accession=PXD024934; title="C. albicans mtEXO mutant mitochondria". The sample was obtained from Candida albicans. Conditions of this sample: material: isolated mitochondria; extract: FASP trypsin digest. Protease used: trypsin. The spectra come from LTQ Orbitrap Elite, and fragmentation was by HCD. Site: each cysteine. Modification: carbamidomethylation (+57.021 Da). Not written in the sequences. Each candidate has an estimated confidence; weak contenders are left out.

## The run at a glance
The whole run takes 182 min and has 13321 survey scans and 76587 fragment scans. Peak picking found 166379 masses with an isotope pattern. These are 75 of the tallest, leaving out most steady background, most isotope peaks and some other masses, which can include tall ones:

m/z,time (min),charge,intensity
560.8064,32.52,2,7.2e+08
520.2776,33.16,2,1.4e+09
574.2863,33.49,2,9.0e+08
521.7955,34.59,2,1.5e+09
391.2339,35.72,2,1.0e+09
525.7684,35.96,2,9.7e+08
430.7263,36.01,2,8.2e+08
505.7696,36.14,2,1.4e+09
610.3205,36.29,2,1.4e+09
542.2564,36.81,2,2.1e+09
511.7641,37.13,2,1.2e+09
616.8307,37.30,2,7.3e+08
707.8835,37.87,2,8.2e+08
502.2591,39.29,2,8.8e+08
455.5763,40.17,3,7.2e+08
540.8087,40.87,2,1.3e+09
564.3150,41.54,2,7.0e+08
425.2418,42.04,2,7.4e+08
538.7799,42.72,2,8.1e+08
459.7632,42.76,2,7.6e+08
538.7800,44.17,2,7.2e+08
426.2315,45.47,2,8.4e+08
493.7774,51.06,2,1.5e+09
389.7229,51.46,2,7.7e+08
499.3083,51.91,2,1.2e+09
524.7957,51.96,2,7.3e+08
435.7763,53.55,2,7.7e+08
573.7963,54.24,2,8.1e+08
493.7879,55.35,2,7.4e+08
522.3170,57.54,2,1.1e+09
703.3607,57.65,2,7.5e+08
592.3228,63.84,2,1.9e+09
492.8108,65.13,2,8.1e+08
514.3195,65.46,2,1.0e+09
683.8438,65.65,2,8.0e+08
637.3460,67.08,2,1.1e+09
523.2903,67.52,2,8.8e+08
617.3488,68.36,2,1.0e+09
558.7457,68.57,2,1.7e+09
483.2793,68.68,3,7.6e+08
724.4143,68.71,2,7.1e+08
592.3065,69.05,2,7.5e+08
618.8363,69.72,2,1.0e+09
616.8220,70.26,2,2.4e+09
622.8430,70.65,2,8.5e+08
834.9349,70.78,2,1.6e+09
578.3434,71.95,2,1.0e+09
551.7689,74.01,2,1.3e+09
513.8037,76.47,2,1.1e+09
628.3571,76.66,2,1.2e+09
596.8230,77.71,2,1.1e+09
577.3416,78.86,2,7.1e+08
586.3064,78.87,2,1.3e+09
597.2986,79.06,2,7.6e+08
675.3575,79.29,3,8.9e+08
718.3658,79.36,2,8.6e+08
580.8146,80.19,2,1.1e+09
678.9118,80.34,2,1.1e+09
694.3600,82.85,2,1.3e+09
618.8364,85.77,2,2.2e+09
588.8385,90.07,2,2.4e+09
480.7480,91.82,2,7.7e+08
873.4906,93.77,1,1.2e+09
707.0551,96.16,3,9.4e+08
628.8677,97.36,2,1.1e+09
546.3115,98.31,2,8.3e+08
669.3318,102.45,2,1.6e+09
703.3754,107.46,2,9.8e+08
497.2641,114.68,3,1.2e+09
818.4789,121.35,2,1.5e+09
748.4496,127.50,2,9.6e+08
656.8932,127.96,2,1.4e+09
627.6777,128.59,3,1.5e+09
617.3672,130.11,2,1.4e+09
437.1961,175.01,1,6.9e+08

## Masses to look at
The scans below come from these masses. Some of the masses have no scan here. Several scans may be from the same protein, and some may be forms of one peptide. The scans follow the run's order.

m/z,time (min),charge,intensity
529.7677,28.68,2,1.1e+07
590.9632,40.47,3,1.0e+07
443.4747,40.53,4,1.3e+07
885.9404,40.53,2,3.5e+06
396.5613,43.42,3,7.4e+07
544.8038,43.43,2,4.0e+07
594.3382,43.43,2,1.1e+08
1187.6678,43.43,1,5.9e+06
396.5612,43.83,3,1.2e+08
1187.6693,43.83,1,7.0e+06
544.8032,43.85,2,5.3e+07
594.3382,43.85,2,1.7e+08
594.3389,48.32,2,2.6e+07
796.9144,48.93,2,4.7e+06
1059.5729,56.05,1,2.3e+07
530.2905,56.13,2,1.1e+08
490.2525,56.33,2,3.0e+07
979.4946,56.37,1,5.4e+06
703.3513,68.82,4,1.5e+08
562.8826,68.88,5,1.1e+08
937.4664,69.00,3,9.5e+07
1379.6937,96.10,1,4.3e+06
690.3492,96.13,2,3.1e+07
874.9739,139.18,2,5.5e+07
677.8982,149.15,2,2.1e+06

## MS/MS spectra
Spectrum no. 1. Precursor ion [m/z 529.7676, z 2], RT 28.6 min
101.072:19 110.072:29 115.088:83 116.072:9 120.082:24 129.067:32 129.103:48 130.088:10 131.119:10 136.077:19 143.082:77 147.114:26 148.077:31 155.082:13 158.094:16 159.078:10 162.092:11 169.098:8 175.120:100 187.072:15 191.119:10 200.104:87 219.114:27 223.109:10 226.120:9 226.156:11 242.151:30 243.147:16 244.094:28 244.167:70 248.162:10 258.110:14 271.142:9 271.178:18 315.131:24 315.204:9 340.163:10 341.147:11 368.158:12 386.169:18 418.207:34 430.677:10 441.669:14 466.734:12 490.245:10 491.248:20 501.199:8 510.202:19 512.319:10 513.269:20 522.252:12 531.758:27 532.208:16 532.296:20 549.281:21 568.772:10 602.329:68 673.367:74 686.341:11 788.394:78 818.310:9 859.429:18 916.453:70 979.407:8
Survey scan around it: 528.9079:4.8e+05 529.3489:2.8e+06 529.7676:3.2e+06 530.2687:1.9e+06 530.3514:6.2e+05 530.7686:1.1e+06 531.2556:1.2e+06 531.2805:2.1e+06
Top hit: AAGADAAIQDR (0.99)
Source protein: Peroxisomal catalase (CAT1, O13289)
Labelled peaks: 175.120 (y1) | 200.104 (b3) | 115.088 (a2) | 788.394 (y7) | 143.082 (b2) | 673.367 (y6) | 916.453 (y9) | 602.329 (y5) | 418.207 (y3) | 129.067 (int AG) | 242.151 (int IQ) | 244.094 (int QD) | 315.131 (int AGAD) | 101.072 (immonium Q) | 859.429 (y8) | 386.169 (b5) | 243.147 (a4) | 158.094 (y1-NH3) | 187.072 (int AD) | 258.110 (int ADA) | 368.158 (b5-H2O) | 159.078 (int AD-CO) | 271.142 (b4)

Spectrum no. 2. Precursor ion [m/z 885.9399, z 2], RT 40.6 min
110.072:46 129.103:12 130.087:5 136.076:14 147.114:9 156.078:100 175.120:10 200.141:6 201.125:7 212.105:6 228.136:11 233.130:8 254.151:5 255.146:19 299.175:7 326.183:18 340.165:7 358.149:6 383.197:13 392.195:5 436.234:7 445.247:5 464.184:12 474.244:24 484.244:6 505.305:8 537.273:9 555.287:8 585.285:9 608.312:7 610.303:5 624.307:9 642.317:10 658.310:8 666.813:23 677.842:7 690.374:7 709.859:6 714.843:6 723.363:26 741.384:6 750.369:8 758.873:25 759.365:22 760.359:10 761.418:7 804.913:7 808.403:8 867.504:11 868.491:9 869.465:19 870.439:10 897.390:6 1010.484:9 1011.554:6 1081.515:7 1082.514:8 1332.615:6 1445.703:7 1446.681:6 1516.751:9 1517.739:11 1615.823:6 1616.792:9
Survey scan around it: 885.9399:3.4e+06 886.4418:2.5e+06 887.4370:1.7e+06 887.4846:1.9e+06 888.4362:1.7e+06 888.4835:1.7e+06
Top hit: YPNQQEHLAHNIAVH (0.99)
Source protein: Peroxisomal catalase (CAT1, O13289)
Labelled peaks: 156.078 (y1) | 110.072 (immonium H) | 723.363 (b12++) | 758.873 (b13++) | 666.813 (b11++) | 255.146 (y2) | 326.183 (y3) | 136.076 (immonium Y) | 228.136 (int NI) | 1010.484 (b8) | 1516.751 (b13) | 1082.514 (b9 M+1) | 808.403 (b14++) | 658.310 (b11-NH3++) | 750.369 (b13-NH3++) | 233.130 (a2) | 1081.515 (b9) | 299.175 (int NIA) | 436.234 (int LAHN) | 340.165 (int PNQ) | 690.374 (y6) | 761.418 (y7) | 1445.703 (b12) | 897.390 (b7) | 200.141 (int NI-CO) | 212.105 (int PN) | 1615.823 (b14) | 1011.554 (y9) | 714.843 (b12-NH3++) | 1332.615 (b11)

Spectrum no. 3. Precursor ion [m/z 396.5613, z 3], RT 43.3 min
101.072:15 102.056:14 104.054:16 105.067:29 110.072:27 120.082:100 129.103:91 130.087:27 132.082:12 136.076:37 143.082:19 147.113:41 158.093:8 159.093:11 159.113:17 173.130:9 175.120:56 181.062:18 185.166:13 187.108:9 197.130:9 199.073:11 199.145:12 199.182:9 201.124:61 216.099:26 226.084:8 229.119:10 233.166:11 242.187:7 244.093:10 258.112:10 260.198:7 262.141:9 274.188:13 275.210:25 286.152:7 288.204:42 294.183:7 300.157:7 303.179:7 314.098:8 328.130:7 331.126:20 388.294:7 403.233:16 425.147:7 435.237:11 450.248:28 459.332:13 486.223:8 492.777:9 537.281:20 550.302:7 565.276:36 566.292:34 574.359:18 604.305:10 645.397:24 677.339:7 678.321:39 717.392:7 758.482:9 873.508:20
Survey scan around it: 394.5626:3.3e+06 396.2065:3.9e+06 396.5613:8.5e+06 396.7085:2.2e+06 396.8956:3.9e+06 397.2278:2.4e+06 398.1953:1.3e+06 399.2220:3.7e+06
Top hit: VSQDLADAIKK (0.99)
Source protein: Peroxisomal catalase (CAT1, O13289)
Labelled peaks: 129.103 (y1-H2O) | 147.113 (y1) | 130.087 (y1-NH3) | 275.210 (y2) | 645.397 (y6) | 873.508 (y8) | 574.359 (y5) | 159.113 (a2) | 101.072 (immonium Q) | 459.332 (y4) | 758.482 (y7) | 187.108 (b2) | 492.777 (y9-NH3++) | 388.294 (y3)

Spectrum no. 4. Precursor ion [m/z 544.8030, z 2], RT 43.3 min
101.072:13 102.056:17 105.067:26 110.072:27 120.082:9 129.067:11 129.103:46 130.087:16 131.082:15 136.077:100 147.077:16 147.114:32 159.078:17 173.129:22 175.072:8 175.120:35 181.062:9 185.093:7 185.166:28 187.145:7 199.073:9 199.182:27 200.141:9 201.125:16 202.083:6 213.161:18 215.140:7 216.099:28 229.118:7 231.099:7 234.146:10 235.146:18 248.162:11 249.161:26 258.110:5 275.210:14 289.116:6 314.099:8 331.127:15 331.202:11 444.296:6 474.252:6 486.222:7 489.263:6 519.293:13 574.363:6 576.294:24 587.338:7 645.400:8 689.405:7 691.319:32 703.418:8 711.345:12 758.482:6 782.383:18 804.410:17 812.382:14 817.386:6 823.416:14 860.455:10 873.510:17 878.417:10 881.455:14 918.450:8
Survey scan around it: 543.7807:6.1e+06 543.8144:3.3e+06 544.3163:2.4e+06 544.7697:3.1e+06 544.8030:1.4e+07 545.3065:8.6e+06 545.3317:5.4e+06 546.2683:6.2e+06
Relative to scan 3, this peptide measures about 99.07 Da lighter. The two peak together, so the shorter may have broken off the longer in the ion source. Recurring here: scan 3's y1, y2, y5, y6, y7 and y8.
Top hit: SQDLADAIKK (0.99)
Source protein: Peroxisomal catalase (CAT1, O13289)
Labelled peaks: 129.103 (y1-H2O) | 147.114 (y1) | 216.099 (b2) | 873.510 (y8) | 130.087 (y1-NH3) | 331.127 (b3) | 275.210 (y2) | 101.072 (immonium Q) | 199.073 (b2-NH3) | 645.400 (y6) | 314.099 (b3-NH3) | 574.363 (y5) | 758.482 (y7)

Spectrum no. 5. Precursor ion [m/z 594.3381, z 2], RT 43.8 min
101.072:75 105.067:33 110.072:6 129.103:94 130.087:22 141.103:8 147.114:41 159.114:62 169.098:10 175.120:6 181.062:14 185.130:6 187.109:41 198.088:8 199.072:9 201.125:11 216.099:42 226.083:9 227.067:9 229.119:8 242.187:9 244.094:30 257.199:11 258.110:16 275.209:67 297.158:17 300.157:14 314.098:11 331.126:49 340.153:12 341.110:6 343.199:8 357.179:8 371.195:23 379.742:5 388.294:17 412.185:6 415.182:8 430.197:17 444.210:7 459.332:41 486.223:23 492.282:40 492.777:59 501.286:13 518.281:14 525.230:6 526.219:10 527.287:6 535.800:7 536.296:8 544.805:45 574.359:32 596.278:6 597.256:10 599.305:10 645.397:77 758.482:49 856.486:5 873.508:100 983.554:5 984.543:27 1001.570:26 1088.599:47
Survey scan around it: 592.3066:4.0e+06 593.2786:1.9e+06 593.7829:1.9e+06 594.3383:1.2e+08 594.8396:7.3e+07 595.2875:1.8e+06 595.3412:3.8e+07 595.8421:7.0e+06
Same neutral mass as scan 3, at another charge. Recurring here: scan 3's y1, y2, y3, y4, y5, y6, y7 and y8.
Top hit: VSQDLADAIKK (0.99)
Source protein: Peroxisomal catalase (CAT1, O13289)
Labelled peaks: 873.508 (y8) | 129.103 (y1-H2O) | 645.397 (y6) | 101.072 (immonium Q) | 275.209 (y2) | 159.114 (a2) | 492.777 (y9-NH3++) | 331.126 (int SQD) | 758.482 (y7) | 1088.599 (y10) | 544.805 (y10++) | 216.099 (int SQ) | 187.109 (b2) | 147.114 (y1) | 459.332 (y4) | 492.282 (y9-H2O++) | 574.359 (y5) | 244.094 (int QD) | 984.543 (y9-NH3) | 1001.570 (y9) | 371.195 (int LADA) | 130.087 (y1-NH3) | 297.158 (b3-H2O) | 430.197 (b4) | 388.294 (y3) | 258.110 (int ADA) | 300.157 (int DLA) | 501.286 (y9++) | 201.125 (int DL-CO) | 257.199 (y2-H2O) | 169.098 (b2-H2O) | 242.187 (int IK) | 229.119 (int DL) | 415.182 (int DLAD) | 198.088 (int SQ-H2O) | 536.296 (y10-NH3++) | 357.179 (int QDL) | 535.800 (y10-H2O++) | 444.210 (int SQDL) | 412.185 (b4-H2O) | 185.130 (int LA) | 983.554 (y9-H2O) | 856.486 (y8-NH3) | 379.742 (y7++)

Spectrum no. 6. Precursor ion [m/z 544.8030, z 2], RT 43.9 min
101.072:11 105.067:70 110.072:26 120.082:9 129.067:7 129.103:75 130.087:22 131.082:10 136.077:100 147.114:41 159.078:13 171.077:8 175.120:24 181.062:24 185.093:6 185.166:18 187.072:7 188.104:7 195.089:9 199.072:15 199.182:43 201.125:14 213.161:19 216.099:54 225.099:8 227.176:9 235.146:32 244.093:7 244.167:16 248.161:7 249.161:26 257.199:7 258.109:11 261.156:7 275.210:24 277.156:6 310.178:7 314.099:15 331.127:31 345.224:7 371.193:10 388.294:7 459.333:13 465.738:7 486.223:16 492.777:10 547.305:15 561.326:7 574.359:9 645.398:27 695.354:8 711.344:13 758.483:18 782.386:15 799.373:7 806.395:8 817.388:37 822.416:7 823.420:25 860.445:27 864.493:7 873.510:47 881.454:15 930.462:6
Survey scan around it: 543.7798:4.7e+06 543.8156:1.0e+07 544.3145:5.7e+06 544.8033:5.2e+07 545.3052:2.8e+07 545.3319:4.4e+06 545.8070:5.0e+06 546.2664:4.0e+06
Same precursor as scan 4. Shared peaks include scan 4's b2, b3, y1, y2, y5, y6, y7 and y8.
Top hit: SQDLADAIKK (0.99)
Source protein: Peroxisomal catalase (CAT1, O13289)
Labelled peaks: 129.103 (y1-H2O) | 216.099 (b2) | 873.510 (y8) | 147.114 (y1) | 331.127 (b3) | 645.398 (y6) | 275.210 (y2) | 130.087 (y1-NH3) | 758.483 (y7) | 199.072 (b2-NH3) | 314.099 (b3-NH3) | 459.333 (y4) | 101.072 (immonium Q) | 258.109 (int ADA) | 492.777 (y9-NH3++) | 371.193 (int LADA) | 574.359 (y5) | 388.294 (y3) | 188.104 (a2) | 257.199 (y2-H2O)

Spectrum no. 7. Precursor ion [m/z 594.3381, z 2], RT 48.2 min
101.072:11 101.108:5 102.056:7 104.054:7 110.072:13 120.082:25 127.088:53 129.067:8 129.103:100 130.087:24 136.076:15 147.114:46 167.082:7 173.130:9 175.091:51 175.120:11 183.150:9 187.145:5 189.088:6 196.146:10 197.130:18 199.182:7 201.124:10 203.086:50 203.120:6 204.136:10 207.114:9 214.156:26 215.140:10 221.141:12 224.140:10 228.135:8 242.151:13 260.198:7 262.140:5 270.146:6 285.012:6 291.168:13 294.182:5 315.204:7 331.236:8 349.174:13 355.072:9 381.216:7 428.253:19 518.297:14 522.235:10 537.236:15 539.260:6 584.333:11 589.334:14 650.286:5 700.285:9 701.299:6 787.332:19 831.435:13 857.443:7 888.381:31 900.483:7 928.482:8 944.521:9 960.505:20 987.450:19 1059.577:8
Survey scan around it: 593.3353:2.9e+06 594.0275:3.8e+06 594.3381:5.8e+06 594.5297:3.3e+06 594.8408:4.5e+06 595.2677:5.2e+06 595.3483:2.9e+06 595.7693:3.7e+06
Top hit: KVSQDLADAIK (0.99)
Source protein: Peroxisomal catalase (CAT1, O13289)
Labelled peaks: 129.103 (y1-H2O) | 147.114 (y1) | 130.087 (y1-NH3) | 960.505 (y9) | 428.253 (y4-H2O) | 101.072 (immonium Q) | 928.482 (b9) | 1059.577 (y10) | 331.236 (y3) | 260.198 (y2) | 857.443 (b8) | 900.483 (a9) | 315.204 (b3) | 101.108 (a1)

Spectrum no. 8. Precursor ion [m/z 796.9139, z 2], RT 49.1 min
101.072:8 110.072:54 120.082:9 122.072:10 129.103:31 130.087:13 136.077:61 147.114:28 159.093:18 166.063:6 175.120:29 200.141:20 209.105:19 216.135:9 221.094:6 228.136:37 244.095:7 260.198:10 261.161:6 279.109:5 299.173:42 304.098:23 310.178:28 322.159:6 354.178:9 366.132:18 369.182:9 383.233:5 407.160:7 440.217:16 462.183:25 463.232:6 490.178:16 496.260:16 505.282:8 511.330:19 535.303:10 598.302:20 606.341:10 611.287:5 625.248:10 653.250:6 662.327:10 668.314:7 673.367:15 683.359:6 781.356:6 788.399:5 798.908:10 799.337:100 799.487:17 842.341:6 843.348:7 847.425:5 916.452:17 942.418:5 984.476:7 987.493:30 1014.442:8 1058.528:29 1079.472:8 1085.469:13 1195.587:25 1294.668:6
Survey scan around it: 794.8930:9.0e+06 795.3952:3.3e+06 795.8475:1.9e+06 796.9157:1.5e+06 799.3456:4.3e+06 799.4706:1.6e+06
Relative to scan 1, this peptide measures about 534.29 Da heavier. Shared peaks include scan 1's y1, y6, y7 and y9.
Top hit: NIAVHAAGADAAIQDR (0.99)
Source protein: Peroxisomal catalase (CAT1, O13289)
Labelled peaks: 110.072 (immonium H) | 299.173 (b3) | 228.136 (b2) | 987.493 (y10) | 1058.528 (y11) | 175.120 (y1) | 1195.587 (y12) | 598.302 (y12++) | 200.141 (a2) | 916.452 (y9) | 496.260 (b11++) | 673.367 (y6) | 606.341 (b6) | 535.303 (b5) | 101.072 (immonium Q) | 244.095 (int GAD) | 683.359 (y14++) | 1294.668 (y13) | 788.399 (y7)

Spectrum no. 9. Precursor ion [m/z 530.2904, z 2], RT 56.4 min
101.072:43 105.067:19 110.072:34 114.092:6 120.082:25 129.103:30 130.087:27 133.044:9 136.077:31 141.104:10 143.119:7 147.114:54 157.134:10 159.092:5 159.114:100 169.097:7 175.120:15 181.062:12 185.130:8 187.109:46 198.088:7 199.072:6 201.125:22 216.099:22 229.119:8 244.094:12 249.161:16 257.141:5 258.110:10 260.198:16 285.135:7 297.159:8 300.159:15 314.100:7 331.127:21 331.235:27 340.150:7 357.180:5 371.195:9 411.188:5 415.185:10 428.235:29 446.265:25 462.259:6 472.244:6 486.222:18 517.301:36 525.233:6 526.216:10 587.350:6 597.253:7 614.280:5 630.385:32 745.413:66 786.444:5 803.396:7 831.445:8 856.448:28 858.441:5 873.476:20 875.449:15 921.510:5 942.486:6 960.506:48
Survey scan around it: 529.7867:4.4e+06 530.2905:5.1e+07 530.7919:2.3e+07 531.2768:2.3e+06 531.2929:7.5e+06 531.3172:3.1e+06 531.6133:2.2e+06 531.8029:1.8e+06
Relative to scan 5, this peptide measures about 128.10 Da lighter. Shared peaks include scan 5's b2 and y1. Shifted by that mass: that scan's y3 to 260.198 (y2 here), y4 to 331.235 (y3 here), y5 to 446.265 (y4 here), y6 to 517.301 (y5 here), y7 to 630.385 (y6 here).
Top hit: VSQDLADAIK (0.99)
Source protein: Peroxisomal catalase (CAT1, O13289)
Labelled peaks: 159.114 (a2) | 745.413 (y7) | 147.114 (y1) | 960.506 (y9) | 187.109 (b2) | 101.072 (immonium Q) | 517.301 (y5) | 630.385 (y6) | 129.103 (y1-H2O) | 428.235 (y8-H2O++) | 856.448 (y8-NH3) | 331.235 (y3) | 130.087 (y1-NH3) | 446.265 (y4) | 216.099 (int SQ) | 201.125 (int DL-CO) | 331.127 (int SQD) | 873.476 (y8) | 260.198 (y2) | 300.159 (int DLA) | 244.094 (int QD) | 157.134 (int LA-CO) | 415.185 (int DLAD) | 258.110 (int ADA) | 371.195 (int LADA) | 185.130 (int LA) | 229.119 (int DL) | 297.159 (b3-H2O) | 169.097 (b2-H2O) | 198.088 (int SQ-H2O) | 472.244 (y9-NH3++) | 942.486 (y9-H2O) | 357.180 (int QDL)

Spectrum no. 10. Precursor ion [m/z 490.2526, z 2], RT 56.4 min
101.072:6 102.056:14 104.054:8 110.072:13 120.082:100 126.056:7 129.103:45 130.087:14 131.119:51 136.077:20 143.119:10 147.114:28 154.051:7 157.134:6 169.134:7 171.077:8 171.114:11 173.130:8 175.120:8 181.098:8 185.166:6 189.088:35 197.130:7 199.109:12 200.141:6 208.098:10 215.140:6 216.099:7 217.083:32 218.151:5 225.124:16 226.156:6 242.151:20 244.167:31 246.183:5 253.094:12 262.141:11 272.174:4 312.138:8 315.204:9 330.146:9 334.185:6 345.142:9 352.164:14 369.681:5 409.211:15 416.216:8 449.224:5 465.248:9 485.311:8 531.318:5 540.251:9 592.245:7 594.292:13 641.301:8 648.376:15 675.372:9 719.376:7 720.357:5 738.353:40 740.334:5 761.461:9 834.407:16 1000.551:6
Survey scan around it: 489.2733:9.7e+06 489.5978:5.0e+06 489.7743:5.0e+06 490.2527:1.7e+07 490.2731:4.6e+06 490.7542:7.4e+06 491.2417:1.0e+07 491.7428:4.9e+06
Top hit: LQPTMFDK (0.99)
Source protein: Translationally-controlled tumor protein homolog (TMA19, Q5A860)
Labelled peaks: 120.082 (immonium F) | 129.103 (y1-H2O) | 738.353 (y6) | 147.114 (y1) | 242.151 (b2) | 225.124 (b2-NH3) | 409.211 (y3) | 130.087 (y1-NH3) | 262.141 (y2) | 540.251 (y4) | 641.301 (y5) | 104.054 (immonium M) | 592.245 (int PTMFD) | 101.072 (immonium Q) | 369.681 (y6++)
Probable co-eluting peptide: HDVIEPVSQEIAK/3 at m/z 488.93, with 218.151 (y2) | 253.094 (b2) | 352.164 (b3) | 465.248 (b4) | 594.292 (b5) | 675.372 (y6)

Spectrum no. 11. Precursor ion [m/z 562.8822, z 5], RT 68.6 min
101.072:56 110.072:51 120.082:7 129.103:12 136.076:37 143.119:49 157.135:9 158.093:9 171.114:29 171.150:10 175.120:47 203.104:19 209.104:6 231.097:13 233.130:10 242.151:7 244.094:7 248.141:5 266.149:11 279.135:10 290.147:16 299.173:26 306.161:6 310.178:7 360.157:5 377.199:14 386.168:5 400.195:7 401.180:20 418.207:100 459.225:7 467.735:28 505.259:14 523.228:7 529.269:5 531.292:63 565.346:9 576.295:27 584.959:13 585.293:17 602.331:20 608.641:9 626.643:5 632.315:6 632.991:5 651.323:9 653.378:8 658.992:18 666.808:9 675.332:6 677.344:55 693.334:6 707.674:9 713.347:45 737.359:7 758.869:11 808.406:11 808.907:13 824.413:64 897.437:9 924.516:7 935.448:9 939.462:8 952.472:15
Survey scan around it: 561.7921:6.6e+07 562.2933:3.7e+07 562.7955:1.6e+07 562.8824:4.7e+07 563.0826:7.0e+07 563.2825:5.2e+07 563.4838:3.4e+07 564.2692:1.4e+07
Against scan 2, the neutral mass is about 1039.51 Da heavier. The peaks in common include scan 2's b11++, b13++ and b14++.
Top hit: YPNQQEHLAHNIAVHAAGADAAIQDR (0.99)
Source protein: Peroxisomal catalase (CAT1, O13289)
Labelled peaks: 418.207 (y3) | 531.292 (y4) | 101.072 (immonium Q) | 110.072 (immonium H) | 175.120 (y1) | 713.347 (b20+++) | 136.076 (immonium Y) | 401.180 (y3-NH3) | 602.331 (y5) | 585.293 (b15+++ M+1) | 290.147 (y2) | 808.907 (b14++ M+1) | 584.959 (b15+++) | 808.406 (b14++) | 266.149 (y4++) | 758.869 (b13++) | 233.130 (a2) | 666.808 (b11++) | 651.323 (b18+++) | 158.093 (y1-NH3) | 608.641 (b16+++) | 939.462 (b17-NH3++) | 400.195 (y3-H2O) | 242.151 (int IQ) | 523.228 (int QQEH) | 244.094 (int QD) | 632.315 (b17+++) | 209.104 (int AH) | 386.168 (int QQE)
Probable co-eluting peptide: GLQFTAQAMR/2 at m/z 561.79, with 171.114 (b2) | 299.173 (b3) | 306.161 (y2) | 377.199 (y3) | 505.259 (y4) | 576.295 (y5) | 677.344 (y6) | 824.413 (y7) | 952.472 (y8)

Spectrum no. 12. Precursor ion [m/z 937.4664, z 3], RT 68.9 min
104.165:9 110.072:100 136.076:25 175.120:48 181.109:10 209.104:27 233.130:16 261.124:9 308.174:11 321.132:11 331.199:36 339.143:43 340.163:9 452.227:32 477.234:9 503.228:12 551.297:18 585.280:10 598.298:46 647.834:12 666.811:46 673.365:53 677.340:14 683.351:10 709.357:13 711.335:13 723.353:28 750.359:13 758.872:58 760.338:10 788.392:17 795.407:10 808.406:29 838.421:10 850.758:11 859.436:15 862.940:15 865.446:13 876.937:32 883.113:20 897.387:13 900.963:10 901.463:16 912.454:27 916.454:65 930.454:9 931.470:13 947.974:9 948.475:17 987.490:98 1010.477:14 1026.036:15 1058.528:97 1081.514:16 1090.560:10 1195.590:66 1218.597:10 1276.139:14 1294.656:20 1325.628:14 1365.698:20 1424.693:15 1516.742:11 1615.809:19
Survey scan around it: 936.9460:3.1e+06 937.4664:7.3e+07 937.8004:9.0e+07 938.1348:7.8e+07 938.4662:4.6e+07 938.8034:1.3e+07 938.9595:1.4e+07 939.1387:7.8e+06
The same neutral mass as scan 11, at another charge and at about the same time. The peaks in common include scan 11's b11++, b13++, b14++ and y1.
Top hit: YPNQQEHLAHNIAVHAAGADAAIQDR (0.99)
Source protein: Peroxisomal catalase (CAT1, O13289)
Labelled peaks: 110.072 (immonium H) | 987.490 (y10) | 1058.528 (y11) | 1195.590 (y12) | 916.454 (y9) | 758.872 (b13++) | 673.365 (y6) | 175.120 (y1) | 666.811 (b11++) | 598.298 (y12++) | 876.937 (b15++) | 808.406 (b14++) | 723.353 (b12++) | 209.104 (int AH) | 912.454 (b16++) | 136.076 (immonium Y) | 1294.656 (y13) | 1365.698 (y14) | 883.113 (y25+++) | 1615.809 (b14) | 788.392 (y7) | 948.475 (b17++ M+1) | 233.130 (a2) | 901.463 (y18++ M+1) | 1081.514 (b9) | 859.436 (y8) | 1026.036 (y20++) | 1010.477 (b8) | 865.446 (y17++) | 931.470 (precursor-H2O+++) | 750.359 (b13-NH3++) | 897.387 (b7) | 647.834 (y13++) | 503.228 (b4) | 1516.742 (b13) | 308.174 (int AVH) | 850.758 (y24+++) | 900.963 (y18++) | 683.351 (y14++) | 181.109 (int AH-CO) | 1090.560 (y21++) | 261.124 (b2) | 947.974 (b17++) | 340.163 (int PNQ)

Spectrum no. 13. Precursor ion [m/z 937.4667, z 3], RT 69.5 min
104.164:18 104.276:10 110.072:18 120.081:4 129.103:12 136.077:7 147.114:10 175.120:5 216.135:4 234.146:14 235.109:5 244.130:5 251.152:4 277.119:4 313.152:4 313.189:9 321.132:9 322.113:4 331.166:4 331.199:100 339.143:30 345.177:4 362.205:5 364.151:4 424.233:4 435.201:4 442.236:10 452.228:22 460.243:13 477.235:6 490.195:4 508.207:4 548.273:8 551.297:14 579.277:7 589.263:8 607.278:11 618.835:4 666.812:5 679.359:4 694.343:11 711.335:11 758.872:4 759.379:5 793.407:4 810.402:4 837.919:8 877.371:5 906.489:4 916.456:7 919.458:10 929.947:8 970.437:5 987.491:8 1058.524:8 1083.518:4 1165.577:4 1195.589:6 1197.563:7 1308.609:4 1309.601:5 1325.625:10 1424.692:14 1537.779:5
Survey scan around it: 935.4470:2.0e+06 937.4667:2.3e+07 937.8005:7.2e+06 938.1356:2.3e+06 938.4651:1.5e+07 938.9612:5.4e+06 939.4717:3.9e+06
The same precursor as scan 12. Shared peaks include that scan's b11++, b13++, y1, y9, y10, y11 and y12.
Top hit: YPNQQEHLAHNIAVHAAGADAAIQDR (0.90)
Source protein: Peroxisomal catalase (CAT1, O13289)
Labelled peaks: 110.072 (immonium H) | 987.491 (y10) | 1058.524 (y11) | 136.077 (immonium Y) | 916.456 (y9) | 1195.589 (y12) | 759.379 (b13++ M+1) | 175.120 (y1) | 666.812 (b11++) | 758.872 (b13++)

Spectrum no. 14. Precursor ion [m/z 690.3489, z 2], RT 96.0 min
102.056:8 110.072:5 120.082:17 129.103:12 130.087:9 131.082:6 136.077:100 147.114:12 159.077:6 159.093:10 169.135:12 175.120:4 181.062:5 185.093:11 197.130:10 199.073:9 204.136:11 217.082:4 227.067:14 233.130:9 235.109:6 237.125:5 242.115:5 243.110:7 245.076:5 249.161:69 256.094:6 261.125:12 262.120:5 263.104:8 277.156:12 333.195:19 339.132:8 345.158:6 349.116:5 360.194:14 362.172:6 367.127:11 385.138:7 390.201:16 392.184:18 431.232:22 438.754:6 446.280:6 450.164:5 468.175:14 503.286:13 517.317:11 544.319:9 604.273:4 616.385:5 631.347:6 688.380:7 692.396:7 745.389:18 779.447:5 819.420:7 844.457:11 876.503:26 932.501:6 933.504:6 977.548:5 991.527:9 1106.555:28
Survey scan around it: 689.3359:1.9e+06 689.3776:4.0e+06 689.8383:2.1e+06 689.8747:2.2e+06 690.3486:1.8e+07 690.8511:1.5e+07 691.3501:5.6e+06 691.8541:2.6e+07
Top hit: EDGTTPYVAIWK (0.99)
Source protein: Translationally-controlled tumor protein homolog (TMA19, Q5A860)
Labelled peaks: 136.077 (immonium Y) | 876.503 (y7) | 431.232 (int PYVA) | 333.195 (y2) | 227.067 (b2-H2O) | 360.194 (int PYV) | 147.114 (y1) | 129.103 (y1-H2O) | 517.317 (y4) | 159.093 (immonium W) | 544.319 (int PYVAI) | 130.087 (y1-NH3) | 102.056 (a1) | 385.138 (b4-H2O) | 438.754 (y7++) | 446.280 (y3) | 362.172 (int TPY) | 616.385 (y5) | 977.548 (y8) | 245.076 (b2) | 779.447 (y6) | 217.082 (a2)

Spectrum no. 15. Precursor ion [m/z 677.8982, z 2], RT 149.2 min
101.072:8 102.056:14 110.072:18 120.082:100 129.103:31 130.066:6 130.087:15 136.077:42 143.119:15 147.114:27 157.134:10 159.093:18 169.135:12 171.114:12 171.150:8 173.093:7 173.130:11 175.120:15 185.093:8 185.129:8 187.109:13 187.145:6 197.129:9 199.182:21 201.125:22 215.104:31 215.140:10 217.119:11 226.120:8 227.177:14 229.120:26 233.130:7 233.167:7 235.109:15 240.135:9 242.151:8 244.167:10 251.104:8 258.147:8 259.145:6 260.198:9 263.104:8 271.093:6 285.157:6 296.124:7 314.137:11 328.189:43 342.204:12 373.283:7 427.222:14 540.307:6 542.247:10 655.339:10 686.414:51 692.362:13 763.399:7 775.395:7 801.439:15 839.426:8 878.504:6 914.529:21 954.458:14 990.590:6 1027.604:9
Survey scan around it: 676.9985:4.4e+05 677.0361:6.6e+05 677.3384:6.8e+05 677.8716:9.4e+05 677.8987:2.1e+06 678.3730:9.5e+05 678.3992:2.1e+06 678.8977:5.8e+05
Top hit: VDLLLDPSELLK (0.99)
Source protein: Cleavage and polyadenylation specificity factor subunit 2 (CAALFM_C303260WA, A0A1D8PJN1)
Labelled peaks: 686.414 (y6) | 328.189 (b3) | 215.104 (b2) | 129.103 (y1-H2O) | 147.114 (y1) | 914.529 (y8) | 801.439 (y7) | 130.087 (y1-NH3) | 102.056 (immonium E) | 427.222 (int PSEL) | 187.109 (a2) | 342.204 (int DLL) | 314.137 (int PSE) | 260.198 (y2) | 1027.604 (y9) | 296.124 (int PSE-H2O) | 373.283 (y3) | 540.307 (int PSELL)

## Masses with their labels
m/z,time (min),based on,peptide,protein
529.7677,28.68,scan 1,AAGADAAIQDR,CAT1
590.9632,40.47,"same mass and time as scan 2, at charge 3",YPNQQEHLAHNIAVH,CAT1
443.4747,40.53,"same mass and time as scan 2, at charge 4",YPNQQEHLAHNIAVH,CAT1
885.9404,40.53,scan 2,YPNQQEHLAHNIAVH,CAT1
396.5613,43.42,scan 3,VSQDLADAIKK,CAT1
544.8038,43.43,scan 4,SQDLADAIKK,CAT1
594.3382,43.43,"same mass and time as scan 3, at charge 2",VSQDLADAIKK,CAT1
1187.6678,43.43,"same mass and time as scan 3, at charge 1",VSQDLADAIKK,CAT1
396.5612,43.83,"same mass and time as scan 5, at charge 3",VSQDLADAIKK,CAT1
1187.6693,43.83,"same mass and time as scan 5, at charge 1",VSQDLADAIKK,CAT1
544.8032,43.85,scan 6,SQDLADAIKK,CAT1
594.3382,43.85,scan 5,VSQDLADAIKK,CAT1
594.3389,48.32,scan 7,KVSQDLADAIK,CAT1
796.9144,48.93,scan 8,NIAVHAAGADAAIQDR,CAT1
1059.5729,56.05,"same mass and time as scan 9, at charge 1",VSQDLADAIK,CAT1
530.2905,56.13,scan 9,VSQDLADAIK,CAT1
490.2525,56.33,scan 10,LQPTMFDK,TMA19
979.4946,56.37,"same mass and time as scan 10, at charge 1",LQPTMFDK,TMA19
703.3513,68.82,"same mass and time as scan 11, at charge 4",YPNQQEHLAHNIAVHAAGADAAIQDR,CAT1
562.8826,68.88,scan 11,YPNQQEHLAHNIAVHAAGADAAIQDR,CAT1
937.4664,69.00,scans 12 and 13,YPNQQEHLAHNIAVHAAGADAAIQDR,CAT1
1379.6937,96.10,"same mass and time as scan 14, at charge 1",EDGTTPYVAIWK,TMA19
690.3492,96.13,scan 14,EDGTTPYVAIWK,TMA19
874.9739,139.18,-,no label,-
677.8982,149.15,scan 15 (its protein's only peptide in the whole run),VDLLLDPSELLK,Cleavage and polyadenylation specificity factor subunit 2 (A0A1D8PJN1) (rests on one peptide)

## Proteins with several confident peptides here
- Scans 1, 2, 3, 4, 5, 6, 7, 8, 9, 11, 12 and 13: 8 peptides of Peroxisomal catalase (CAT1, O13289). These scans cover residues 433-458 and 465-476 of its 485 residues.
- Scans 10 and 14: 2 peptides of Translationally-controlled tumor protein homolog (TMA19, Q5A860). These scans cover residues 73-80 and 148-159 of its 167 residues.